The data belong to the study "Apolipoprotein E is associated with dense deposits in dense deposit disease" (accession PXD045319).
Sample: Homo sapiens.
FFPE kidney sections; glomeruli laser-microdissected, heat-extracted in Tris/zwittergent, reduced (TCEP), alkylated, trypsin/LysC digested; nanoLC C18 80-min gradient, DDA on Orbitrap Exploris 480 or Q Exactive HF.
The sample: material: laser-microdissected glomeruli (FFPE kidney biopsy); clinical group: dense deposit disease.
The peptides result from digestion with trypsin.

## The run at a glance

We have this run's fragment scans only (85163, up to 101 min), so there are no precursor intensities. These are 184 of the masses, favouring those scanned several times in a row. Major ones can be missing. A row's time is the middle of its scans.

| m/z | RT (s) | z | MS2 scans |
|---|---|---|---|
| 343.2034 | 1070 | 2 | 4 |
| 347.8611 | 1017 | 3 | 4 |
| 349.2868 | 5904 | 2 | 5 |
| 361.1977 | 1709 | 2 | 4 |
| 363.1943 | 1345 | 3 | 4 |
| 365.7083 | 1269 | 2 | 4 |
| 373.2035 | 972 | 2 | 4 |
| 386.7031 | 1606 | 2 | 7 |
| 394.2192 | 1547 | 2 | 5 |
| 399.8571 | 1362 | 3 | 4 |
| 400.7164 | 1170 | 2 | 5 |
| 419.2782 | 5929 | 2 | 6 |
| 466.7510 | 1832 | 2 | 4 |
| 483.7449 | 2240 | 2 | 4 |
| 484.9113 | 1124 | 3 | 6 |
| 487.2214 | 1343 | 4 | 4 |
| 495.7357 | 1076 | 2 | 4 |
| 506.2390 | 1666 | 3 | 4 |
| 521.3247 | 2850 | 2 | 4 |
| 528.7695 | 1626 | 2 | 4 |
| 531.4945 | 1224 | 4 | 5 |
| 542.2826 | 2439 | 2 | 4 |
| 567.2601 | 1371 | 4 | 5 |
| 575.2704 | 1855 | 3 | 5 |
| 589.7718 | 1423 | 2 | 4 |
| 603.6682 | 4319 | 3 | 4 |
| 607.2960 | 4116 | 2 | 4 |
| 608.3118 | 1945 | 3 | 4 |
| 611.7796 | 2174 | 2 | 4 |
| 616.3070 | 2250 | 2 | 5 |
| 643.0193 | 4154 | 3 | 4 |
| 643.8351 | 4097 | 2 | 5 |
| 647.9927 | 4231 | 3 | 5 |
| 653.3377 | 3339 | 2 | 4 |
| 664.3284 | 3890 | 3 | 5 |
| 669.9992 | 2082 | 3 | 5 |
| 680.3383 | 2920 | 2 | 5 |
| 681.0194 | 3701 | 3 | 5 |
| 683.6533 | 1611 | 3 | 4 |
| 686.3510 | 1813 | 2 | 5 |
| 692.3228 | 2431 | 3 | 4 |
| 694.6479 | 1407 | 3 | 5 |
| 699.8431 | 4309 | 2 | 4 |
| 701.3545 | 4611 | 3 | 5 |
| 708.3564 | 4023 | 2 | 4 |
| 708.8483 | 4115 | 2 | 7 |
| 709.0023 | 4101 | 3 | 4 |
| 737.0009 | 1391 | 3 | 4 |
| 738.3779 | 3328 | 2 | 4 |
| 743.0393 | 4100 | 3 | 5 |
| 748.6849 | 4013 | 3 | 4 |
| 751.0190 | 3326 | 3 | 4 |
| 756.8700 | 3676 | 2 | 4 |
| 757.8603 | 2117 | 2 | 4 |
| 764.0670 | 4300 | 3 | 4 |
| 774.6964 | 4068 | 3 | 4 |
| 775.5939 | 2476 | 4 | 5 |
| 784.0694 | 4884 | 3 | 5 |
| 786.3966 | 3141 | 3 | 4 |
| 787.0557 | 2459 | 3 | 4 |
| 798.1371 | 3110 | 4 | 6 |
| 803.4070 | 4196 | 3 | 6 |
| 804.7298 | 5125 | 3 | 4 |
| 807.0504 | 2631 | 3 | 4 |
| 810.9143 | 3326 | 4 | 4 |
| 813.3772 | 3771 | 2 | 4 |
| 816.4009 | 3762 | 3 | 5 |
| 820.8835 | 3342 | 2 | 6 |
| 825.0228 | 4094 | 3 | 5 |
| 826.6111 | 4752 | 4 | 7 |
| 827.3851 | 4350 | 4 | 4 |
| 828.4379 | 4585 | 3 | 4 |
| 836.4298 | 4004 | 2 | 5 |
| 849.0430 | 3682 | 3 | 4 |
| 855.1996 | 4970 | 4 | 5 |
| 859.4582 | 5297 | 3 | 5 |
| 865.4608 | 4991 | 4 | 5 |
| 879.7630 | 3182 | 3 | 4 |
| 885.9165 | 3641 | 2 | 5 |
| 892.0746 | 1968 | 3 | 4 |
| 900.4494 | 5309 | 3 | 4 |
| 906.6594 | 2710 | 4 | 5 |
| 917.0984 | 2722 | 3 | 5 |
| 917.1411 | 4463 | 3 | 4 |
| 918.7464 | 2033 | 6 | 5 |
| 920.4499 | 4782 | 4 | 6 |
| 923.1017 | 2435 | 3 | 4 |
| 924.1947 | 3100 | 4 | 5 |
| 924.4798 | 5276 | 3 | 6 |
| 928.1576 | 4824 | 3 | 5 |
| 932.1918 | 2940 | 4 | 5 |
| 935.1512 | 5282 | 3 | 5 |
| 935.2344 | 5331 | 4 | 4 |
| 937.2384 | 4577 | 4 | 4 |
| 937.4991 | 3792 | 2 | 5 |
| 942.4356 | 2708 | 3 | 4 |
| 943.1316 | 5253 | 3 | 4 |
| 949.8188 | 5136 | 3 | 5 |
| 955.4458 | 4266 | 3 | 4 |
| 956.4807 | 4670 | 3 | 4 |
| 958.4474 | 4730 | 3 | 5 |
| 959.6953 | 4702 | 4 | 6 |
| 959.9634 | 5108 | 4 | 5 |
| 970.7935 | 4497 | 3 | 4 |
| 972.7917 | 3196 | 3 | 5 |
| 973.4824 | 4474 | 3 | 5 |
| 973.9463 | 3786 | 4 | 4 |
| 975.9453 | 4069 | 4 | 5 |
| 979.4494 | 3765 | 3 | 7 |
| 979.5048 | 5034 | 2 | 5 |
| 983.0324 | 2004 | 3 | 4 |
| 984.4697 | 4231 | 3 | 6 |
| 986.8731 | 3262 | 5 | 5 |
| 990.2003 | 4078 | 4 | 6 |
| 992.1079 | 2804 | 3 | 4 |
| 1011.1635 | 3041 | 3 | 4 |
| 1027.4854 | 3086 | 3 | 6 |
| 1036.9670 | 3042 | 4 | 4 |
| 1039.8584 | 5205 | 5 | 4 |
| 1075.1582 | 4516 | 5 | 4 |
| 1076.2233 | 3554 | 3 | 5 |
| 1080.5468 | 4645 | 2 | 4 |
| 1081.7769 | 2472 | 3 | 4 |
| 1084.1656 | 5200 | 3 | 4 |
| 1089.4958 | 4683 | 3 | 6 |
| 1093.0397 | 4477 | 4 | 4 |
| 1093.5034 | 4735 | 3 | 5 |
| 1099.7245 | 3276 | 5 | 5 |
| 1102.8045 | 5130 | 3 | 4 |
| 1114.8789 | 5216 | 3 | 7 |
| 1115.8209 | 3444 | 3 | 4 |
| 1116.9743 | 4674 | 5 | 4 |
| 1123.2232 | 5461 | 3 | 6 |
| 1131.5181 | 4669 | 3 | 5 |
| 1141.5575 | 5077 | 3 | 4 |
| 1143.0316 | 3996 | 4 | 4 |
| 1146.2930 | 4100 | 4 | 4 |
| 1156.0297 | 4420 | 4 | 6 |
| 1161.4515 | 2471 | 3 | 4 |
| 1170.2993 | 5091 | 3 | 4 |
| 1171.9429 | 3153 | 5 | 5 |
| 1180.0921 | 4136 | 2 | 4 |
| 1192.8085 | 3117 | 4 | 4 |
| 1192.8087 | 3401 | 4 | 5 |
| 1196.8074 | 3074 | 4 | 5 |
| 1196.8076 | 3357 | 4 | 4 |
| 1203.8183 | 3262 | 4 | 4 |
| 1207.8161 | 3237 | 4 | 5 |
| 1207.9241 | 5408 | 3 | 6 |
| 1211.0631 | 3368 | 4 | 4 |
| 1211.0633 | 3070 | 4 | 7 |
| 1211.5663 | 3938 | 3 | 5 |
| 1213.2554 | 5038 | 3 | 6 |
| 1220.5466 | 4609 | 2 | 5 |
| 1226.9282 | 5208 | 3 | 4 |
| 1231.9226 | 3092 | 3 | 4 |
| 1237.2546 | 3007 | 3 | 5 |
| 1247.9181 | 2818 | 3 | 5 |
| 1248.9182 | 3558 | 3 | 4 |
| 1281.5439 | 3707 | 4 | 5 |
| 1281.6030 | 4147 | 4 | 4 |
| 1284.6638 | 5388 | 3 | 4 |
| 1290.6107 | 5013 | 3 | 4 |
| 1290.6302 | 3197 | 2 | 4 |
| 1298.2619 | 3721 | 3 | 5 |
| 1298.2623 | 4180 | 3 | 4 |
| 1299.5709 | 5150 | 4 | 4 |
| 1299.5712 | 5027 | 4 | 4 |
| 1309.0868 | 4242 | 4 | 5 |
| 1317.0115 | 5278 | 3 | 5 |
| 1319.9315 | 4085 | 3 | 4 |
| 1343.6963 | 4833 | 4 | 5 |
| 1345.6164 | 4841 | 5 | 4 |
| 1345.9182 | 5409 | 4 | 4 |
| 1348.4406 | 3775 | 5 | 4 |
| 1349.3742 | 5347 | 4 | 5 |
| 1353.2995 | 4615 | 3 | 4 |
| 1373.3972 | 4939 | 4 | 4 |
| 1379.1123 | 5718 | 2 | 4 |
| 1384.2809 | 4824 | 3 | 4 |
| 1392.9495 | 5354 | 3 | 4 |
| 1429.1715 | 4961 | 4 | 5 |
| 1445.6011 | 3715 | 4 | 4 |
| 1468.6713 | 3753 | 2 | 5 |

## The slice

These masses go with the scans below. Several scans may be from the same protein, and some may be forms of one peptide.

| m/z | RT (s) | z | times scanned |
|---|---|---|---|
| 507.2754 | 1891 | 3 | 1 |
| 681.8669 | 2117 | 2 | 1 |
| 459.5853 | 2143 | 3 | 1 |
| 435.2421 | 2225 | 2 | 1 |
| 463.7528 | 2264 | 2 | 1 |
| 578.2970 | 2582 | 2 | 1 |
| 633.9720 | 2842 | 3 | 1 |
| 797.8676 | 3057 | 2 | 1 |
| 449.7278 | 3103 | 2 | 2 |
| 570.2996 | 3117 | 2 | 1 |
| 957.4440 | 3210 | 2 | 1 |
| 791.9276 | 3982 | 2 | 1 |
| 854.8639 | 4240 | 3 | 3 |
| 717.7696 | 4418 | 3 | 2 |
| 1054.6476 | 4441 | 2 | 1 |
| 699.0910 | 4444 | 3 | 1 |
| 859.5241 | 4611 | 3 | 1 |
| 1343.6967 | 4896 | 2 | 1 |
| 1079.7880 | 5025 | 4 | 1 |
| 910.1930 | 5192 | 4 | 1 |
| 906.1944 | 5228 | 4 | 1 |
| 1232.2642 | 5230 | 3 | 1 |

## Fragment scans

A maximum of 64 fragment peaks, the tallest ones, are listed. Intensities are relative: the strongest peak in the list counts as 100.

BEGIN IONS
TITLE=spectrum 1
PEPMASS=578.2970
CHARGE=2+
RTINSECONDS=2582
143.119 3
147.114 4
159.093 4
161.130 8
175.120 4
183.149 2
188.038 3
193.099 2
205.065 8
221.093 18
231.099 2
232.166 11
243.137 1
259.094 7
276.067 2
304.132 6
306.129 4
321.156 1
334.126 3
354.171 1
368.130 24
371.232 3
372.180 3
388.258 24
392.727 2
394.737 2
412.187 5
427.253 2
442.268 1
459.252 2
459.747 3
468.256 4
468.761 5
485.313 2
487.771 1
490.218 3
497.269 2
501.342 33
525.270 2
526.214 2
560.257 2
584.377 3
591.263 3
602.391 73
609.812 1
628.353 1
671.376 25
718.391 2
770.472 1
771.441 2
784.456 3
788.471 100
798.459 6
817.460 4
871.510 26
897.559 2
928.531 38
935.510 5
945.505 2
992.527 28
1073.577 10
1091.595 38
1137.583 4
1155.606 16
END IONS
Candidate: YGM(ox)WTIK(ac)AK
Confidence: 65%
Alternatives: YGM(ox)WTIKAK(ac) - 20%
Localization is not certain.
Identified fragments, assuming the first: 147.114 y1 +K, 388.258 y3 +K(ac)A, 501.342 y4 +I, 602.391 y5 +T, 788.471 y6 +W, 394.737 y6++, 935.510 y7 +M(ox), 468.256 y7++, 992.527 y8 +G, 221.093 b2 +YG, 368.130 b3 +M(ox), 371.232 y3-NH3, 584.377 y5-H2O, 771.441 y6-NH3, 871.510 y7-CH4SO, 459.252 y7-H2O++, 459.747 y7-NH3++, 928.531 y8-CH4SO, 304.132 b3-CH4SO, 591.263 b5-CH4SO, 193.099 a2, 205.065 internal-GM(ox), 306.129 internal-M(ox)W-CO, 334.126 internal-M(ox)W, 143.119 imm K(ac), 159.093 imm W

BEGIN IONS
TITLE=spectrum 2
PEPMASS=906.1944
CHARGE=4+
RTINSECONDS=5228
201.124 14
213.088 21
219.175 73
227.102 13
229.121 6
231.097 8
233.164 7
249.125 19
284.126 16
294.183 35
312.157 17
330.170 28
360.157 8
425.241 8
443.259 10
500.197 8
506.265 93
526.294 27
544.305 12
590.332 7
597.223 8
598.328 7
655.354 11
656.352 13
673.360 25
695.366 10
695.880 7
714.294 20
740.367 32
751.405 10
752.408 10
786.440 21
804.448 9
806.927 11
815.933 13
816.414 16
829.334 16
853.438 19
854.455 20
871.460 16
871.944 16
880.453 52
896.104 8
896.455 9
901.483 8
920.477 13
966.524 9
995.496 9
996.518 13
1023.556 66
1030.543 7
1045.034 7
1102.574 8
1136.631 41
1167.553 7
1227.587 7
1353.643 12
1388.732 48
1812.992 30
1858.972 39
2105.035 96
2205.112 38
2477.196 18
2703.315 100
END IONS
Candidate: ETVLTFIDPEGSEVDMVEEIDHIGIISFPDFK
Confidence: 99%
Identified fragments: 294.183 y2 +FK, 506.265 y4 +PD, 740.367 y6 +SF, 853.438 y7 +I, 966.524 y8 +I, 1023.556 y9 +G, 1136.631 y10 +I, 425.241 y11+++ +H, 1388.732 y12 +D, 751.405 y13++ +I, 815.933 y14++ +E, 880.453 y15++ +E, 1858.972 y16 +V, 995.496 y17++ +M, 2105.035 y18 +D, 1102.574 y19++ +V, 2477.196 y22 +GSE, 2703.315 y24 +PE, 231.097 b2 +ET, 330.170 b3 +V, 443.259 b4 +L, 544.305 b5 +T, 804.448 b7 +FI, 806.927 y14-H2O++, 871.460 y15-H2O++, 871.944 y15-NH3++, 213.088 b2-H2O, 312.157 b3-H2O, 526.294 b5-H2O, 673.360 b6-H2O, 786.440 b7-H2O, 901.483 b8-H2O, 201.124 internal-TV, 227.102 internal-PE, 229.121 internal-ID, 249.125 internal-TF, 284.126 internal-PEG, 360.157 internal-FPD

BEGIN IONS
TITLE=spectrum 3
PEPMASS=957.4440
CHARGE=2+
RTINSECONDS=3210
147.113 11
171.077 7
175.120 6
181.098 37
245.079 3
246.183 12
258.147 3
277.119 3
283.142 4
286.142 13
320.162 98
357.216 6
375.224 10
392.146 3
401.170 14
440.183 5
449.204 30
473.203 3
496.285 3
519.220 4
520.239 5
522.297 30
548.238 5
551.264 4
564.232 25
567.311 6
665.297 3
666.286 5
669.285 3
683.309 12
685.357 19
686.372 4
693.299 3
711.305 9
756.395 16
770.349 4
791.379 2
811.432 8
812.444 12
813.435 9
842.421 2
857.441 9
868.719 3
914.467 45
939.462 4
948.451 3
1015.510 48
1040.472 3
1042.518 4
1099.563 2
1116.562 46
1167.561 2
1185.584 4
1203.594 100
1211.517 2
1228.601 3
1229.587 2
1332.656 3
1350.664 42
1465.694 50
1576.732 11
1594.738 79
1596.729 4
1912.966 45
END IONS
Candidate: YK(fo)EDFSTTGTAYFEVK
Confidence: 90%
Identified fragments: 147.113 y1 +K, 246.183 y2 +V, 375.224 y3 +E, 522.297 y4 +F, 685.357 y5 +Y, 756.395 y6 +A, 857.441 y7 +T, 914.467 y8 +G, 1015.510 y9 +T, 1116.562 y10 +T, 1203.594 y11 +S, 1350.664 y12 +F, 1465.694 y13 +D, 1594.738 y14 +E, 320.162 b2 +YK(fo), 449.204 b3 +E, 564.232 b4 +D, 711.305 b5 +F, 770.349 b13++, 357.216 y3-H2O, 1185.584 y11-H2O, 1332.656 y12-H2O, 1576.732 y14-H2O, 693.299 b5-H2O, 1211.517 b11-H2O, 683.309 a5, 948.451 prec-H2O++, 245.079 internal-ED, 258.147 internal-K(fo)E-CO, 277.119 internal-FE, 286.142 internal-K(fo)E, 392.146 internal-EDF, 401.170 internal-K(fo)ED, 440.183 internal-YFE, 548.238 internal-K(fo)EDF

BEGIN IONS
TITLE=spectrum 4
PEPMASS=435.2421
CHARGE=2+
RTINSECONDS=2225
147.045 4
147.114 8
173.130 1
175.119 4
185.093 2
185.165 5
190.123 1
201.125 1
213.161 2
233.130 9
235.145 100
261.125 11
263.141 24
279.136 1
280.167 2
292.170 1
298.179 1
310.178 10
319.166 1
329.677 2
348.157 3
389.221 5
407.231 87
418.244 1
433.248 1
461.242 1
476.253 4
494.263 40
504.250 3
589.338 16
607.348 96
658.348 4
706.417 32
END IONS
Candidate: YVLSPYK
Confidence: 99%
Identified fragments: 147.114 y1 +K, 310.178 y2 +Y, 407.231 y3 +P, 494.263 y4 +S, 607.348 y5 +L, 706.417 y6 +V, 263.141 b2 +YV, 292.170 y2-H2O, 389.221 y3-H2O, 476.253 y4-H2O, 589.338 y5-H2O, 235.145 a2, 173.130 internal-LS-CO, 185.093 internal-SP, 185.165 internal-VL-CO, 201.125 internal-LS, 213.161 internal-VL, 233.130 internal-PY-CO, 261.125 internal-PY, 280.167 internal-LSP-H2O, 298.179 internal-LSP, 348.157 internal-SPY, 461.242 internal-LSPY

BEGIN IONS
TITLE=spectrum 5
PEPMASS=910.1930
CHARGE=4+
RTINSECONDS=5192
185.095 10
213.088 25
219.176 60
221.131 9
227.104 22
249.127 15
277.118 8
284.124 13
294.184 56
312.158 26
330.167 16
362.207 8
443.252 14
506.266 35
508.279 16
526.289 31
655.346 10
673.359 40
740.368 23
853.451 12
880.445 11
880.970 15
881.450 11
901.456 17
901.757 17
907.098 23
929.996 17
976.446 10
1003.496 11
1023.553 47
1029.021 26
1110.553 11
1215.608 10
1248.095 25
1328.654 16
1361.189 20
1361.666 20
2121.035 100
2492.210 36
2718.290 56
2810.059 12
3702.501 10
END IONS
Relative to scan 2, the neutral mass is about 15.99 Da heavier. The peaks in common include that scan's b3, b4, y2, y4, y6, y7, y9 and y15++. Shifted by that mass, divided by the ion's charge: that scan's y17++ to 1003.496, y18 to 2121.035, y19++ to 1110.553.
Candidate: ETVLTFIDPEGSEVDM(ox)VEEIDHIGIISFPDFK
Confidence: 90%
Identified fragments: 294.184 y2 +FK, 506.266 y4 +PD, 740.368 y6 +SF, 853.451 y7 +I, 1023.553 y9 +GI, 880.445 y15++, 929.996 y16++ +V, 1003.496 y17++ +M(ox), 2121.035 y18 +D, 1110.553 y19++ +V, 907.098 y24+++, 330.167 b3 +ETV, 443.252 b4 +L, 213.088 b2-H2O, 312.158 b3-H2O, 526.289 b5-H2O, 673.359 b6-H2O, 901.456 b8-H2O, 221.131 internal-TF-CO, 227.104 internal-PE, 249.127 internal-TF, 284.124 internal-PEG, 362.207 internal-LTF

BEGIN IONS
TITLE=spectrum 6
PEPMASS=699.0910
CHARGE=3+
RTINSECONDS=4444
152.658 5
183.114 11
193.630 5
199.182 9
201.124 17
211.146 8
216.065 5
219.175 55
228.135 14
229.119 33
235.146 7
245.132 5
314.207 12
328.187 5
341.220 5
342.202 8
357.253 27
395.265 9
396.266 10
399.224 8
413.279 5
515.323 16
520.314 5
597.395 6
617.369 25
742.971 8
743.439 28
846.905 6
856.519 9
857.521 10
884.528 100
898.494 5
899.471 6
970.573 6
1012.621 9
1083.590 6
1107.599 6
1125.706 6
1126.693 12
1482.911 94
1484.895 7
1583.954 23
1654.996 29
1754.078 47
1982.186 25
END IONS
Candidate: LN(deam)LVATPLFLKPGIPYPIK
Confidence: 95%
Identified fragments: 357.253 y3 +PIK, 520.314 y4 +Y, 617.369 y5 +P, 884.528 y8 +PGI, 1012.621 y9 +K, 1125.706 y10 +L, 1482.911 y13 +PLF, 1583.954 y14 +T, 1654.996 y15 +A, 1754.078 y16 +V, 1982.186 y18 +N(deam)L, 229.119 b2 +LN(deam), 342.202 b3 +L, 970.573 b9, 201.124 a2, 314.207 a3, 211.146 internal-PL, 328.187 internal-N(deam)LV, 399.224 internal-N(deam)LVA

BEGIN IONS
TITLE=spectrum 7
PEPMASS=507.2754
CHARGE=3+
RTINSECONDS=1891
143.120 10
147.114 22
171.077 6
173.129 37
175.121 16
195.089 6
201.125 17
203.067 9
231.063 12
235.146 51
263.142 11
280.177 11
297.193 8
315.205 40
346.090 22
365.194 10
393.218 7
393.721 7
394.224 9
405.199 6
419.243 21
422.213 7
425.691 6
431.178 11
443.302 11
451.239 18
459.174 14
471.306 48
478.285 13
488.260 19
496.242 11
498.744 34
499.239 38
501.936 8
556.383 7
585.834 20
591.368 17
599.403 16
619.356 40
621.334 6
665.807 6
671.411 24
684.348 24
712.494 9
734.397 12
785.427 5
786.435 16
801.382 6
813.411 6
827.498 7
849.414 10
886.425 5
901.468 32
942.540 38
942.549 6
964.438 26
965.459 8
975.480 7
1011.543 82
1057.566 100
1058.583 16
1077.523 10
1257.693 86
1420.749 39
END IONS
Candidate: VYSLN(deam)DDLKPAKR
Confidence: 99%
Identified fragments: 175.121 y1 +R, 471.306 y4 +PAK, 599.403 y5 +K, 712.494 y6 +L, 827.498 y7 +D, 942.540 y8 +D, 1057.566 y9 +N(deam), 585.834 y10++ +L, 1257.693 y11 +S, 1420.749 y12 +Y, 263.142 b2 +VY, 235.146 a2, 297.193 internal-KPA, 346.090 internal-N(deam)DD, 431.178 internal-SLN(deam)D, 459.174 internal-LN(deam)DD

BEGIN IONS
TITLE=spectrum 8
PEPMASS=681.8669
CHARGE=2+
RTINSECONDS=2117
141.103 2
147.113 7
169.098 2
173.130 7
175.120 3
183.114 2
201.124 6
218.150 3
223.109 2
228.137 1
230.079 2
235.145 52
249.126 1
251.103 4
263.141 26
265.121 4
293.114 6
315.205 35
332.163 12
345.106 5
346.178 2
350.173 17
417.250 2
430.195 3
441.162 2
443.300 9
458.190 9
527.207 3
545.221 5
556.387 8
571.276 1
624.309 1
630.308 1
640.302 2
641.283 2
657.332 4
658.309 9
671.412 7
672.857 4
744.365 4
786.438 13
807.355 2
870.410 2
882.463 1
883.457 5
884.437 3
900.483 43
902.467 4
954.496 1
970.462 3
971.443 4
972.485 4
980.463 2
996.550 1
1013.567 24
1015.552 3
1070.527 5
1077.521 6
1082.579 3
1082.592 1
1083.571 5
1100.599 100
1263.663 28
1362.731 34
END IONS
Relative to scan 7, the neutral mass is about 157.09 Da lighter. Recurring here: that scan's b2. Moved by the same mass: scan 7's y9 to 900.483 (y8 here), y11 to 1100.599 (y10 here), y12 to 1263.663 (y11 here).
Candidate: VYSLNDDLKPAK
Confidence: 99%
Identified fragments: 147.113 y1 +K, 218.150 y2 +A, 315.205 y3 +P, 443.300 y4 +K, 556.387 y5 +L, 671.412 y6 +D, 786.438 y7 +D, 900.483 y8 +N, 1013.567 y9 +L, 1100.599 y10 +S, 1263.663 y11 +Y, 263.141 b2 +VY, 350.173 b3 +S, 807.355 b7, 201.124 y2-NH3, 883.457 y8-NH3, 996.550 y9-NH3, 1083.571 y10-NH3, 332.163 b3-H2O, 235.145 a2, 1362.731 prec, 141.103 internal-PA-CO, 169.098 internal-PA, 223.109 internal-YS-CO, 228.137 internal-LN, 230.079 internal-ND, 251.103 internal-YS, 345.106 internal-NDD, 430.195 internal-SLND, 458.190 internal-LNDD

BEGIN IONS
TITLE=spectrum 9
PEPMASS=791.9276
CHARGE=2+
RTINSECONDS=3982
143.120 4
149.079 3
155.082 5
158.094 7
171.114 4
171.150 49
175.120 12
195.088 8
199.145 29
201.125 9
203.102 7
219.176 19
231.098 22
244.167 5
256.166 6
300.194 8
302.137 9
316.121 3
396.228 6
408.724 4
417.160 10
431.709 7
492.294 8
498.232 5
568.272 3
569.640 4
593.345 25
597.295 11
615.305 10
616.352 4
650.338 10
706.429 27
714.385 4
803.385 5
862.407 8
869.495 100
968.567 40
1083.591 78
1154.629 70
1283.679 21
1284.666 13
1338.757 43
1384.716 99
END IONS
Candidate: VVTEADVYITFGIR
Confidence: 99%
Identified fragments: 175.120 y1 +R, 492.294 y4 +FGI, 593.345 y5 +T, 706.429 y6 +I, 869.495 y7 +Y, 968.567 y8 +V, 1083.591 y9 +D, 1154.629 y10 +A, 1283.679 y11 +E, 1384.716 y12 +T, 199.145 b2 +VV, 300.194 b3 +T, 615.305 b6 +EAD, 158.094 y1-NH3, 597.295 b6-H2O, 171.150 a2, 143.120 internal-GI-CO, 171.114 internal-GI, 201.125 internal-VT, 203.102 internal-TE-CO, 231.098 internal-TE, 302.137 internal-TEA

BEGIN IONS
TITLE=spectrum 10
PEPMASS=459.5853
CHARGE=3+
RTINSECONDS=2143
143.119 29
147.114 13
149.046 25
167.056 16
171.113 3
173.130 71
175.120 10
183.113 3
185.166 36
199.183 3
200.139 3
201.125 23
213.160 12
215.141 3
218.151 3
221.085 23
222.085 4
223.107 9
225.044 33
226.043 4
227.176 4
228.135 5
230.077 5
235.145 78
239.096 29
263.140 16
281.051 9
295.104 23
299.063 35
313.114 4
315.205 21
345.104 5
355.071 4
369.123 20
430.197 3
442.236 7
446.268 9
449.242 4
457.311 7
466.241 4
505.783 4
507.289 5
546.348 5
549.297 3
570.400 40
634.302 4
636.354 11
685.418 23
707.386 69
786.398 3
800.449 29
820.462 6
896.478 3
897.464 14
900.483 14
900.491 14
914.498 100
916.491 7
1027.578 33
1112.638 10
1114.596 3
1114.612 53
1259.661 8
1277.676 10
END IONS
Relative to scan 8, the neutral mass is about 14.01 Da heavier. The peaks in common include that scan's b2, y1, y2 and y3. Shifted by that mass: that scan's y4 to 457.311, y5 to 570.400, y6 to 685.418, y7 to 800.449, y8 to 914.498.
Candidate: VYSLNDDLK(me)PAK
Confidence: 90%
Identified fragments: 147.114 y1 +K, 218.151 y2 +A, 315.205 y3 +P, 457.311 y4 +K(me), 570.400 y5 +L, 685.418 y6 +D, 800.449 y7 +D, 914.498 y8 +N, 1027.578 y9 +L, 1114.612 y10 +S, 1277.676 y11 +Y, 263.140 b2 +VY, 200.139 y2-H2O, 201.125 y2-NH3, 896.478 y8-H2O, 897.464 y8-NH3, 449.242 y8-NH3++, 505.783 y9-NH3++, 549.297 y10-NH3++, 1259.661 y11-H2O, 235.145 a2, 228.135 internal-LN, 230.077 internal-ND, 345.104 internal-NDD, 430.197 internal-SLND

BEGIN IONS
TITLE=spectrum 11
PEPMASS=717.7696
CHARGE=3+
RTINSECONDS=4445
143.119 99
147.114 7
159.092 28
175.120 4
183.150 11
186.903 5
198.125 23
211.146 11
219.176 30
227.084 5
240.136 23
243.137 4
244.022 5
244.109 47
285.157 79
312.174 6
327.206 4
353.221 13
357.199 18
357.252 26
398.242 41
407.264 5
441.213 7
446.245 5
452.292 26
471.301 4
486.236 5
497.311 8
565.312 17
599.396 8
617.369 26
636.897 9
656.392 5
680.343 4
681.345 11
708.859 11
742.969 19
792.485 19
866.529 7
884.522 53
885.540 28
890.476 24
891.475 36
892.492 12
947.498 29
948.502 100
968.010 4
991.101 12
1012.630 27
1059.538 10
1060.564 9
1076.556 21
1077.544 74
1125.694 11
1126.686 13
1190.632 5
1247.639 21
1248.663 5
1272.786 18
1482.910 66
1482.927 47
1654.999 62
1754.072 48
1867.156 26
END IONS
Compared with scan 6, the neutral mass is about 56.04 Da heavier. Recurring here: that scan's y3, y5, y8, y9, y10, y13, y15 and y16. Moved by the same mass: that scan's b2 to 285.157, b3 to 398.242.
Candidate: (cam)-LNLVATPLFLKPGIPYPIK
Confidence: 85%
Identified fragments: 147.114 y1 +K, 357.252 y3 +PI, 617.369 y5 +PY, 884.522 y8 +PGI, 1012.630 y9 +K, 1125.694 y10 +L, 1272.786 y11 +F, 636.897 y11++, 1482.910 y13 +PL, 792.485 y14++ +T, 1654.999 y15 +A, 1754.072 y16 +V, 1867.156 y17 +L, 991.101 y18++ +N, 285.157 b2 +(cam)-LN, 398.242 b3 +L, 497.311 b4 +V, 143.119 a1, 183.150 internal-PL-CO, 211.146 internal-PL, 327.206 internal-NLV, 471.301 internal-PLFL, 599.396 internal-PLFLK

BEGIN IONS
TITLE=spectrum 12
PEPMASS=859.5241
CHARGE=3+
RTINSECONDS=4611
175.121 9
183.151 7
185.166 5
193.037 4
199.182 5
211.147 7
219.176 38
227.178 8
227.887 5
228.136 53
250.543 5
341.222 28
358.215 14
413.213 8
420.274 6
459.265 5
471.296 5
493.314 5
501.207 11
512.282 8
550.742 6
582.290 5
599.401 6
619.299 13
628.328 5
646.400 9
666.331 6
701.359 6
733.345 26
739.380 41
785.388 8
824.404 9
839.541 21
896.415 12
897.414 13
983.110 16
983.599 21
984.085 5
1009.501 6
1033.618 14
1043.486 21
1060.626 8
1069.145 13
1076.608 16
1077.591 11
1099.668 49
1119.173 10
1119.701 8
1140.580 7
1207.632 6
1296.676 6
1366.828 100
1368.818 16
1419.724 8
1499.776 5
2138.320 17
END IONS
Candidate: LNLVATPLFLKPGIPYPIK(fo)VQVK
Confidence: 30%
Alternatives: LNLVATPLFLKPGIPYPIKVQVK(fo) - 10%
Localization is not certain.
Identified fragments, assuming the first: 839.541 y7, 420.274 y7++, 1099.668 y9 +PY, 1366.828 y12 +PGI, 983.110 y17++, 1033.618 y18++ +T, 1069.145 y19++ +A, 228.136 b2 +LN, 341.222 b3 +L, 1060.626 y19-NH3++, 493.314 b5-H2O, 358.215 internal-PLF, 459.265 internal-TPLF

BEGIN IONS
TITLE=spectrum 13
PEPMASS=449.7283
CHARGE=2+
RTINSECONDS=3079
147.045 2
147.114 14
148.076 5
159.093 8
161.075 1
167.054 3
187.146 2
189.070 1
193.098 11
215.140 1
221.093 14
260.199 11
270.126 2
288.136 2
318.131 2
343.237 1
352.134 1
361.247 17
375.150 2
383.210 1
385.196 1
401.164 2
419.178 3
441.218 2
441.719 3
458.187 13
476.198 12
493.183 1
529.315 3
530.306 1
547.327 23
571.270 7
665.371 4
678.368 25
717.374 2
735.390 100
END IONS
Candidate: YGMWTIK
Confidence: 99%
Identified fragments: 147.114 y1 +K, 260.199 y2 +I, 361.247 y3 +T, 547.327 y4 +W, 678.368 y5 +M, 735.390 y6 +G, 221.093 b2 +YG, 352.134 b3 +M, 343.237 y3-H2O, 529.315 y4-H2O, 530.306 y4-NH3, 717.374 y6-H2O, 193.098 a2, 441.218 prec-NH3++, 161.075 internal-GM-CO, 187.146 internal-TI-CO, 189.070 internal-GM, 215.140 internal-TI, 270.126 internal-WT-H2O, 288.136 internal-WT, 318.131 internal-MW, 375.150 internal-GMW, 401.164 internal-MWT-H2O, 419.178 internal-MWT, 476.198 internal-GMWT, 159.093 imm W

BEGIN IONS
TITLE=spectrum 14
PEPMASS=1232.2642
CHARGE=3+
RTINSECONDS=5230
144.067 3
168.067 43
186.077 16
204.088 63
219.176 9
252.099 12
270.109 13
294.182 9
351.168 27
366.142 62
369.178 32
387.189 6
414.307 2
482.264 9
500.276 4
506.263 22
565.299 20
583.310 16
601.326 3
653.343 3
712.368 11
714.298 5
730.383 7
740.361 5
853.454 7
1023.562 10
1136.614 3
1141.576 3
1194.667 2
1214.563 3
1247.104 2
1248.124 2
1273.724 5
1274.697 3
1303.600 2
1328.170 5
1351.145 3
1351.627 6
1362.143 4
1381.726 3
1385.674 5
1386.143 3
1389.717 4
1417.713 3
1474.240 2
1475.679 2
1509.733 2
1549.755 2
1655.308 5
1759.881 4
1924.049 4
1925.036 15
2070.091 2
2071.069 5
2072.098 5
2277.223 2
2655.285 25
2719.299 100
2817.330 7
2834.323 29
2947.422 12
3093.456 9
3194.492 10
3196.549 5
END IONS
Candidate: (cam)-ETVLTFIDPEGSEVDM(ox)VEEIDHIGIISFPDFK
Confidence: 35%
Identified fragments: 294.182 y2 +FK, 506.263 y4 +PD, 653.343 y5 +F, 740.361 y6 +S, 853.454 y7 +I, 1023.562 y9 +GI, 1136.614 y10 +I, 1273.724 y11 +H, 1759.881 y15, 1247.104 y22++, 2719.299 y24 +PE, 2834.323 y25 +D, 2947.422 y26 +I, 387.189 b3 +(cam)-ETV, 500.276 b4 +L, 601.326 b5 +T, 1475.679 b13, 2655.285 y24-CH4SO, 1351.145 y24-H2O++, 1351.627 y24-NH3++, 2817.330 y25-NH3, 270.109 b2-H2O, 369.178 b3-H2O, 482.264 b4-H2O, 583.310 b5-H2O, 730.383 b6-H2O

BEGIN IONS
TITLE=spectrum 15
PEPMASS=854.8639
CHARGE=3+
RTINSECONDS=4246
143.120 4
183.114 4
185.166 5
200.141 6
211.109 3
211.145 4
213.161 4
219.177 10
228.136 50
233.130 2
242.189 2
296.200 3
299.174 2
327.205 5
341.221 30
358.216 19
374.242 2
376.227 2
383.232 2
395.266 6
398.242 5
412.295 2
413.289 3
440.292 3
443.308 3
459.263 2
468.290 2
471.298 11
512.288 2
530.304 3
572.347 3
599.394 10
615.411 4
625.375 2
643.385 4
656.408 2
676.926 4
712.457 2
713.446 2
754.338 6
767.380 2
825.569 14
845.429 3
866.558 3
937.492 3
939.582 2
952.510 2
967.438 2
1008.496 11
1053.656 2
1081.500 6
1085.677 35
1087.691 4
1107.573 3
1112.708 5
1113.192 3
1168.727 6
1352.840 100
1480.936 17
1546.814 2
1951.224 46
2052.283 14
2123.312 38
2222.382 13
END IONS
Candidate: LNLVATPLFLKPGIPYPIK(me)VQVK
Confidence: 75%
Alternatives: LNLVATPLFLKPGIPYPIKVQVK(me) - 10%
Localization is not certain.
Identified fragments, assuming the first: 374.242 y3 +QVK, 825.569 y7, 413.289 y7++, 1085.677 y9 +PY, 1352.840 y12 +PGI, 676.926 y12++, 1480.936 y13 +K, 1951.224 y17, 2052.283 y18 +T, 2123.312 y19 +A, 2222.382 y20 +V, 228.136 b2 +LN, 341.221 b3 +L, 440.292 b4 +V, 1053.656 y19-NH3++, 211.109 b2-NH3, 200.141 a2, 412.295 a4, 185.166 internal-LV-CO, 211.145 internal-PL, 213.161 internal-LV, 242.189 internal-LK, 327.205 internal-NLV, 358.216 internal-PLF, 383.232 internal-ATPL, 398.242 internal-NLVA, 459.263 internal-TPLF, 471.298 internal-PLFL, 599.394 internal-PLFLK

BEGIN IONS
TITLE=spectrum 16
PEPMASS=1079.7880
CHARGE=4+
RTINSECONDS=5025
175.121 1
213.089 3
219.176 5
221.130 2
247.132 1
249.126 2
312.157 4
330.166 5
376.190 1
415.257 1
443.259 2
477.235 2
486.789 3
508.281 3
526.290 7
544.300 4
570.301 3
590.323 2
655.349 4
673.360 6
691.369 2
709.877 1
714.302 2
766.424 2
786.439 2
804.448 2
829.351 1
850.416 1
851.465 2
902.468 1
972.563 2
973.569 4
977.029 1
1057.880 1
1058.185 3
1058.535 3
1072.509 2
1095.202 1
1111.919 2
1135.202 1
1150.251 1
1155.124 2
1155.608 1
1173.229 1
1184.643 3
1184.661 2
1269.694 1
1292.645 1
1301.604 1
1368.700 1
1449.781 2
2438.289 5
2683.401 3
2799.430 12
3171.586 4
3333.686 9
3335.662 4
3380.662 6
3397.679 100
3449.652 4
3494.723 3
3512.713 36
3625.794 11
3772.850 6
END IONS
Candidate: ETVLTFIDPEGSEVDM(ox)VEEIDHIGIISFPDFK(me)IPSNPR
Confidence: 30%
Alternatives: ETVLTFIDP(ox)EGSEVDMVEEIDHIGIISFPDFK(me)IPSNPR - 5%
Localization is not certain.
Identified fragments, assuming the first: 175.121 y1 +R, 570.301 y5, 972.563 y8 +FK(me)I, 486.789 y8++, 1184.643 y10 +PD, 709.877 y12++ +SF, 766.424 y13++ +I, 851.465 y15++ +GI, 1155.124 y20++, 2438.289 y21 +E, 2799.430 y24 +DM(ox)V, 3171.586 y28, 1057.880 y28+++, 3397.679 y30 +PE, 3512.713 y31 +D, 3625.794 y32 +I, 3772.850 y33 +F, 330.166 b3 +ETV, 443.259 b4 +L, 544.300 b5 +T, 691.369 b6 +F, 804.448 b7 +I, 3333.686 y30-CH4SO, 3380.662 y30-NH3, 3494.723 y31-H2O, 213.089 b2-H2O, 312.157 b3-H2O, 526.290 b5-H2O, 673.360 b6-H2O, 786.439 b7-H2O, 415.257 a4, 221.130 internal-TF-CO, 249.126 internal-TF, 376.190 internal-FID, 477.235 internal-TFID

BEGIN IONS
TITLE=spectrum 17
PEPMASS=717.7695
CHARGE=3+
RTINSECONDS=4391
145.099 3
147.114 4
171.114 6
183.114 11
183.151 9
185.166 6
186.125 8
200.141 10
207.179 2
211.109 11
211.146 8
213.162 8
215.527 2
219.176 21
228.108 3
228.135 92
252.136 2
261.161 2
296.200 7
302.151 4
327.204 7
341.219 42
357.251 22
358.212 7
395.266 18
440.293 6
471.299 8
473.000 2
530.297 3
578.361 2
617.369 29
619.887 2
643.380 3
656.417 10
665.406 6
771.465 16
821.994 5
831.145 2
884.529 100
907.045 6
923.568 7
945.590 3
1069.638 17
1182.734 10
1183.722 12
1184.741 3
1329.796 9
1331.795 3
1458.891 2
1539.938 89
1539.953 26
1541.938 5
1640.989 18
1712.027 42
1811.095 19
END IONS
Same precursor as scan 11. A modification may sit on another residue here, which would move the fragments between the two sites. Shared peaks include that scan's y1, y3, y5 and y8.
Candidate: LNLVATPLFLK(cam)PGIPYPIK
Confidence: 90%
Identified fragments: 147.114 y1 +K, 357.251 y3 +PI, 617.369 y5 +PY, 884.529 y8 +PGI, 1069.638 y9 +K(cam), 1182.734 y10 +L, 1329.796 y11 +F, 665.406 y11++, 1539.938 y13 +PL, 1640.989 y14 +T, 1712.027 y15 +A, 1811.095 y16 +V, 228.135 b2 +LN, 341.219 b3 +L, 440.293 b4 +V, 211.109 b2-NH3, 200.141 a2, 171.114 internal-VA, 183.151 internal-PL-CO, 185.166 internal-LV-CO, 211.146 internal-PL, 213.162 internal-LV, 261.161 internal-LF, 327.204 internal-NLV, 358.212 internal-PLF, 471.299 internal-PLFL, 656.417 internal-PLFLK(cam)

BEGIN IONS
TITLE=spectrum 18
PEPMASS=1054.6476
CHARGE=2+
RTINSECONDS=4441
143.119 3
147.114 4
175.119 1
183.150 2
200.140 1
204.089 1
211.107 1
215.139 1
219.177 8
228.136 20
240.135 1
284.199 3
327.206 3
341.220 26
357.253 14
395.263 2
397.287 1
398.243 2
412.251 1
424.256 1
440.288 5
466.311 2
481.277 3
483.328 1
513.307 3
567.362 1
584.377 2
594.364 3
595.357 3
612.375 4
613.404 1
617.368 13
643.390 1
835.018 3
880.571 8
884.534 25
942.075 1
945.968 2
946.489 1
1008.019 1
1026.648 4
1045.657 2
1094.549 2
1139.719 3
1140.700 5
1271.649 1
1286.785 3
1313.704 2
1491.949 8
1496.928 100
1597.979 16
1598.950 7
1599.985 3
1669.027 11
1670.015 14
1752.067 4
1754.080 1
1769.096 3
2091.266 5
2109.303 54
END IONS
Against scan 17, this peptide measures about 43.01 Da lighter. Recurring here: scan 17's b2, b3, b4, y1, y3, y5 and y8. Moved by the same mass: that scan's y9 to 1026.648, y10 to 1139.719, y11 to 1286.785, y13 to 1496.928, y14 to 1597.979.
Candidate: LNLVATPLFLK(me)PGIPYPIK
Confidence: 90%
Identified fragments: 147.114 y1 +K, 357.253 y3 +PI, 617.368 y5 +PY, 884.534 y8 +PGI, 1026.648 y9 +K(me), 1139.719 y10 +L, 1286.785 y11 +F, 1496.928 y13 +PL, 1597.979 y14 +T, 1669.027 y15 +A, 835.018 y15++, 228.136 b2 +LN, 341.220 b3 +L, 440.288 b4 +V, 612.375 b6 +AT, 1491.949 b14, 1752.067 b16 +PY, 211.107 b2-NH3, 594.364 b6-H2O, 595.357 b6-NH3, 200.140 a2, 584.377 a6, 1045.657 prec-H2O++, 284.199 internal-LVA, 327.206 internal-NLV, 398.243 internal-NLVA

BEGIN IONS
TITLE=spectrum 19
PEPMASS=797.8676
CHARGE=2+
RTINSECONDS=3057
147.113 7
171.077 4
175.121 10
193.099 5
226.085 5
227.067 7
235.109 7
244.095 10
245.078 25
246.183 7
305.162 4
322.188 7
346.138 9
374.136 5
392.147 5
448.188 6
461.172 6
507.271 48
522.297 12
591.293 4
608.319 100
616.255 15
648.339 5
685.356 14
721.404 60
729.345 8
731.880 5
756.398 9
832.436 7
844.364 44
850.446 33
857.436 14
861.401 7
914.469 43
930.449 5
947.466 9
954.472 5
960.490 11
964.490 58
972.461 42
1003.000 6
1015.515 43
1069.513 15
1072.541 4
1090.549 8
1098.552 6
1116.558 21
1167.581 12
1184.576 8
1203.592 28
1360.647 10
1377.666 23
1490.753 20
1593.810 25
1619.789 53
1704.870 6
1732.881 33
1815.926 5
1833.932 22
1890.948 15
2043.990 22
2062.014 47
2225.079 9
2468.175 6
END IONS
Compared with scan 3, the neutral mass is about 319.15 Da lighter. Recurring here: scan 3's y4, y5, y6, y7, y8, y9, y10 and y11. Shifted by that mass: scan 3's b4 to 245.078 (b2 here), b5 to 392.147 (b3 here).
Candidate: EDFSTTGTAYFEVK
Confidence: 99%
Identified fragments: 147.113 y1 +K, 246.183 y2 +V, 522.297 y4 +FE, 685.356 y5 +Y, 756.398 y6 +A, 857.436 y7 +T, 914.469 y8 +G, 1015.515 y9 +T, 1116.558 y10 +T, 1203.592 y11 +S, 245.078 b2 +ED, 392.147 b3 +F, 1098.552 y10-H2O, 227.067 b2-H2O, 374.136 b3-H2O, 461.172 b4-H2O

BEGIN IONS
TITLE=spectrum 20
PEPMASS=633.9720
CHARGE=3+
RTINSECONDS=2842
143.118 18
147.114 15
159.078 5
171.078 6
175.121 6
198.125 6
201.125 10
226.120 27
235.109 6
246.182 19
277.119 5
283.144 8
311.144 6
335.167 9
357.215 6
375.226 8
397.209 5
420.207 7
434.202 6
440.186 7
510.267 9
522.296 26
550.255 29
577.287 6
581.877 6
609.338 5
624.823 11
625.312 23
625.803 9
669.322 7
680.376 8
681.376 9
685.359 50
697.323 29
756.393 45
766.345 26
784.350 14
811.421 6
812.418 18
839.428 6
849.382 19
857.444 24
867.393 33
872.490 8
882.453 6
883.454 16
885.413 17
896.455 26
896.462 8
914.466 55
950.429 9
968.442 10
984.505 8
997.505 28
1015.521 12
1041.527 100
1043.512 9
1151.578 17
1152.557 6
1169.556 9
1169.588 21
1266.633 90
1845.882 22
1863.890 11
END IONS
Compared with scan 3, this peptide measures about 13.98 Da lighter. The peaks in common include that scan's y2, y3, y4, y5, y6, y7, y8 and y9. Shifted by that mass: scan 3's b4 to 550.255, b5 to 697.323.
Candidate: YK(me)EDFSTTGTAYFEVK
Confidence: 65%
Alternatives: YKE(me)DFSTTGTAYFEVK - 10%; YKED(me)FSTTGTAYFEVK - 10%
Localization is not certain.
Identified fragments, assuming the first: 147.114 y1 +K, 246.182 y2 +V, 375.226 y3 +E, 522.296 y4 +F, 685.359 y5 +Y, 756.393 y6 +A, 857.444 y7 +T, 914.466 y8 +G, 1015.521 y9 +T, 550.255 b4, 697.323 b5 +F, 784.350 b6 +S, 357.215 y3-H2O, 839.428 y7-H2O, 896.455 y8-H2O, 997.505 y9-H2O, 766.345 b6-H2O, 867.393 b7-H2O, 434.202 b7-H2O++, 968.442 b8-H2O, 159.078 internal-TG, 235.109 internal-FS, 277.119 internal-FE, 440.186 internal-YFE

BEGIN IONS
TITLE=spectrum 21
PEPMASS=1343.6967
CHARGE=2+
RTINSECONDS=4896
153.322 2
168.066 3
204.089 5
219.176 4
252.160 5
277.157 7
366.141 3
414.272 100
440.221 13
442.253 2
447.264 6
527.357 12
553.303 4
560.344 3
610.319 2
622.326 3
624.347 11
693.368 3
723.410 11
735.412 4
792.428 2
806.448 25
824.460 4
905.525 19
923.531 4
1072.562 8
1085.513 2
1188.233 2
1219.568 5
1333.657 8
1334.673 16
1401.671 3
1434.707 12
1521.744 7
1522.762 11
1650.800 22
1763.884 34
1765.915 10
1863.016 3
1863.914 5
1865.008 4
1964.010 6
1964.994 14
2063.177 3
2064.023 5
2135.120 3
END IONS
Candidate: YLYIAVTVIESTGGFSEEAEIPGIK
Confidence: 99%
Identified fragments: 414.272 y4, 527.357 y5 +I, 1072.562 y10, 1333.657 y13 +GGF, 1434.707 y14 +T, 1521.744 y15 +S, 1650.800 y16 +E, 1763.884 y17 +I, 1964.010 y19 +TV, 277.157 b2 +YL, 440.221 b3 +Y, 553.303 b4 +I, 624.347 b5 +A, 723.410 b6 +V, 824.460 b7 +T, 923.531 b8 +V, 806.448 b7-H2O, 905.525 b8-H2O, 447.264 internal-YIAV

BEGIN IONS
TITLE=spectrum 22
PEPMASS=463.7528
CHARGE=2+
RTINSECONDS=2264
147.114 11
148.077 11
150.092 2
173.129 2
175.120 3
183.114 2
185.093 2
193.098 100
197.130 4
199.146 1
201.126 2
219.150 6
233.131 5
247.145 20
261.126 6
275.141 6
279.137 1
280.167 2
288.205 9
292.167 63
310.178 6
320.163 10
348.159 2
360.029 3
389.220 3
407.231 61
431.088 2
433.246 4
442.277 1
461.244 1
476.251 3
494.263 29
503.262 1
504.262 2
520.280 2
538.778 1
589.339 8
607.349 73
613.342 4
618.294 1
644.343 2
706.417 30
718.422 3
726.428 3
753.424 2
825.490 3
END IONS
Against scan 4, the neutral mass is about 57.02 Da heavier. Shared peaks include scan 4's y1, y2, y3, y4, y5 and y6. Moved by the same mass: scan 4's b2 to 320.163.
Candidate: (cam)-YVLSPYK
Confidence: 90%
Identified fragments: 147.114 y1 +K, 310.178 y2 +Y, 407.231 y3 +P, 494.263 y4 +S, 607.349 y5 +L, 706.417 y6 +V, 320.163 b2 +(cam)-YV, 433.246 b3 +L, 520.280 b4 +S, 389.220 y3-H2O, 476.251 y4-H2O, 589.339 y5-H2O, 193.098 a1, 292.167 a2, 173.129 internal-LS-CO, 183.114 internal-LS-H2O, 185.093 internal-SP, 201.126 internal-LS, 233.131 internal-PY-CO, 261.126 internal-PY, 348.159 internal-SPY, 461.244 internal-LSPY

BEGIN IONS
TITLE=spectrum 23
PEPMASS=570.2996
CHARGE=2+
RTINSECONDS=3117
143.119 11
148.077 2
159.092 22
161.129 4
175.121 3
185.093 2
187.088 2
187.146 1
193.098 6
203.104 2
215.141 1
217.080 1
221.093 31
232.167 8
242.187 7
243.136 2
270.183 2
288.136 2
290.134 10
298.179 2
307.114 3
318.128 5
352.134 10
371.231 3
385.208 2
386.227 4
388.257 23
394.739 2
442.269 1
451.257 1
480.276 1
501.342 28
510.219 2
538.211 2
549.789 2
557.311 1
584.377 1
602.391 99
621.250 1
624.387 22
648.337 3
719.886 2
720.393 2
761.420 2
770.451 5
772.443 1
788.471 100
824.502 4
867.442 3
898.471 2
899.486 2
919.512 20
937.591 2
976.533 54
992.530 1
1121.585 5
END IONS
Against scan 13, this peptide measures about 241.14 Da heavier. Recurring here: scan 13's b2 and b3. Moved by the same mass: scan 13's y1 to 388.257 (y3 here), y2 to 501.342 (y4 here), y3 to 602.391 (y5 here), y4 to 788.471 (y6 here), y5 to 919.512 (y7 here).
Candidate: YGMWTIKAK(ac)
Confidence: 80%
Alternatives: YGMWTIK(ac)AK - 10%
Localization is not certain.
Identified fragments, assuming the first: 388.257 y3 +KAK(ac), 501.342 y4 +I, 602.391 y5 +T, 788.471 y6 +W, 394.739 y6++, 919.512 y7 +M, 976.533 y8 +G, 221.093 b2 +YG, 352.134 b3 +M, 538.211 b4 +W, 243.136 y2-NH3, 371.231 y3-NH3, 584.377 y5-H2O, 386.227 y6-NH3++, 451.257 y7-H2O++, 621.250 b5-H2O, 193.098 a2, 510.219 a4, 187.146 internal-TI-CO, 215.141 internal-TI, 242.187 internal-IK, 288.136 internal-WT, 290.134 internal-MW-CO, 318.128 internal-MW, 143.119 imm K(ac), 159.092 imm W

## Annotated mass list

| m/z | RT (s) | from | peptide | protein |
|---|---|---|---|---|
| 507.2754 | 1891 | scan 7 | VYSLN(deam)DDLKPAKR | C5 |
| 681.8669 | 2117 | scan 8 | VYSLNDDLKPAK | C5 |
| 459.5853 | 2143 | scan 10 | VYSLNDDLK(me)PAK | C5 |
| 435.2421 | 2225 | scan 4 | YVLSPYK | C5 |
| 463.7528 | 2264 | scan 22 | (cam)-YVLSPYK | C5 |
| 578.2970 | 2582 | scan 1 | YGM(ox)WTIK(ac)AK (site uncertain) | C5 |
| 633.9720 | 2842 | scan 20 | YK(me)EDFSTTGTAYFEVK (site uncertain) | C5 |
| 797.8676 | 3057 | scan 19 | EDFSTTGTAYFEVK | C5 |
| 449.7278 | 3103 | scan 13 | YGMWTIK | C5 |
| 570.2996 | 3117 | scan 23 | YGMWTIKAK(ac) (site uncertain) | C5 |
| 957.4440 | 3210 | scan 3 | YK(fo)EDFSTTGTAYFEVK | C5 |
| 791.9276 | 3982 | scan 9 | VVTEADVYITFGIR | C5 |
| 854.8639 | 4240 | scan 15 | LNLVATPLFLKPGIPYPIK(me)VQVK (site uncertain) | C5 |
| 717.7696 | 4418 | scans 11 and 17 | LNLVATPLFLK(cam)PGIPYPIK | C5 |
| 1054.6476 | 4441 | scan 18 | LNLVATPLFLK(me)PGIPYPIK | C5 |
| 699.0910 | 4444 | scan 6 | LN(deam)LVATPLFLKPGIPYPIK | C5 |
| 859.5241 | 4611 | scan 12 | LNLVATPLFLKPGIPYPIK(fo)VQVK (only a guess) | C5, if the peptide is right |
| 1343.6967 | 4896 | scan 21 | YLYIAVTVIESTGGFSEEAEIPGIK | C5 |
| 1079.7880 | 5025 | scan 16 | ETVLTFIDPEGSEVDM(ox)VEEIDHIGIISFPDFK(me)IPSNPR (only a guess) | C5, if the peptide is right |
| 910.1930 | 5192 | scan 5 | ETVLTFIDPEGSEVDM(ox)VEEIDHIGIISFPDFK | C5 |
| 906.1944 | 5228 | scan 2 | ETVLTFIDPEGSEVDMVEEIDHIGIISFPDFK | C5 |
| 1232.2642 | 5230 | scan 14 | (cam)-ETVLTFIDPEGSEVDM(ox)VEEIDHIGIISFPDFK (only a guess) | C5, if the peptide is right |

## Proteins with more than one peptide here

- Scans 1, 2, 3, 4, 5, 6, 7, 8, 9, 10, 11, 13, 15, 17, 18, 19, 20, 21, 22 and 23: 12 peptides of Complement C5 (C5, P01031). These scans cover residues 145-189, 196-220, 259-272 and 322-376 of its 1676 residues. Scans 12, 14 and 16 may belong here too.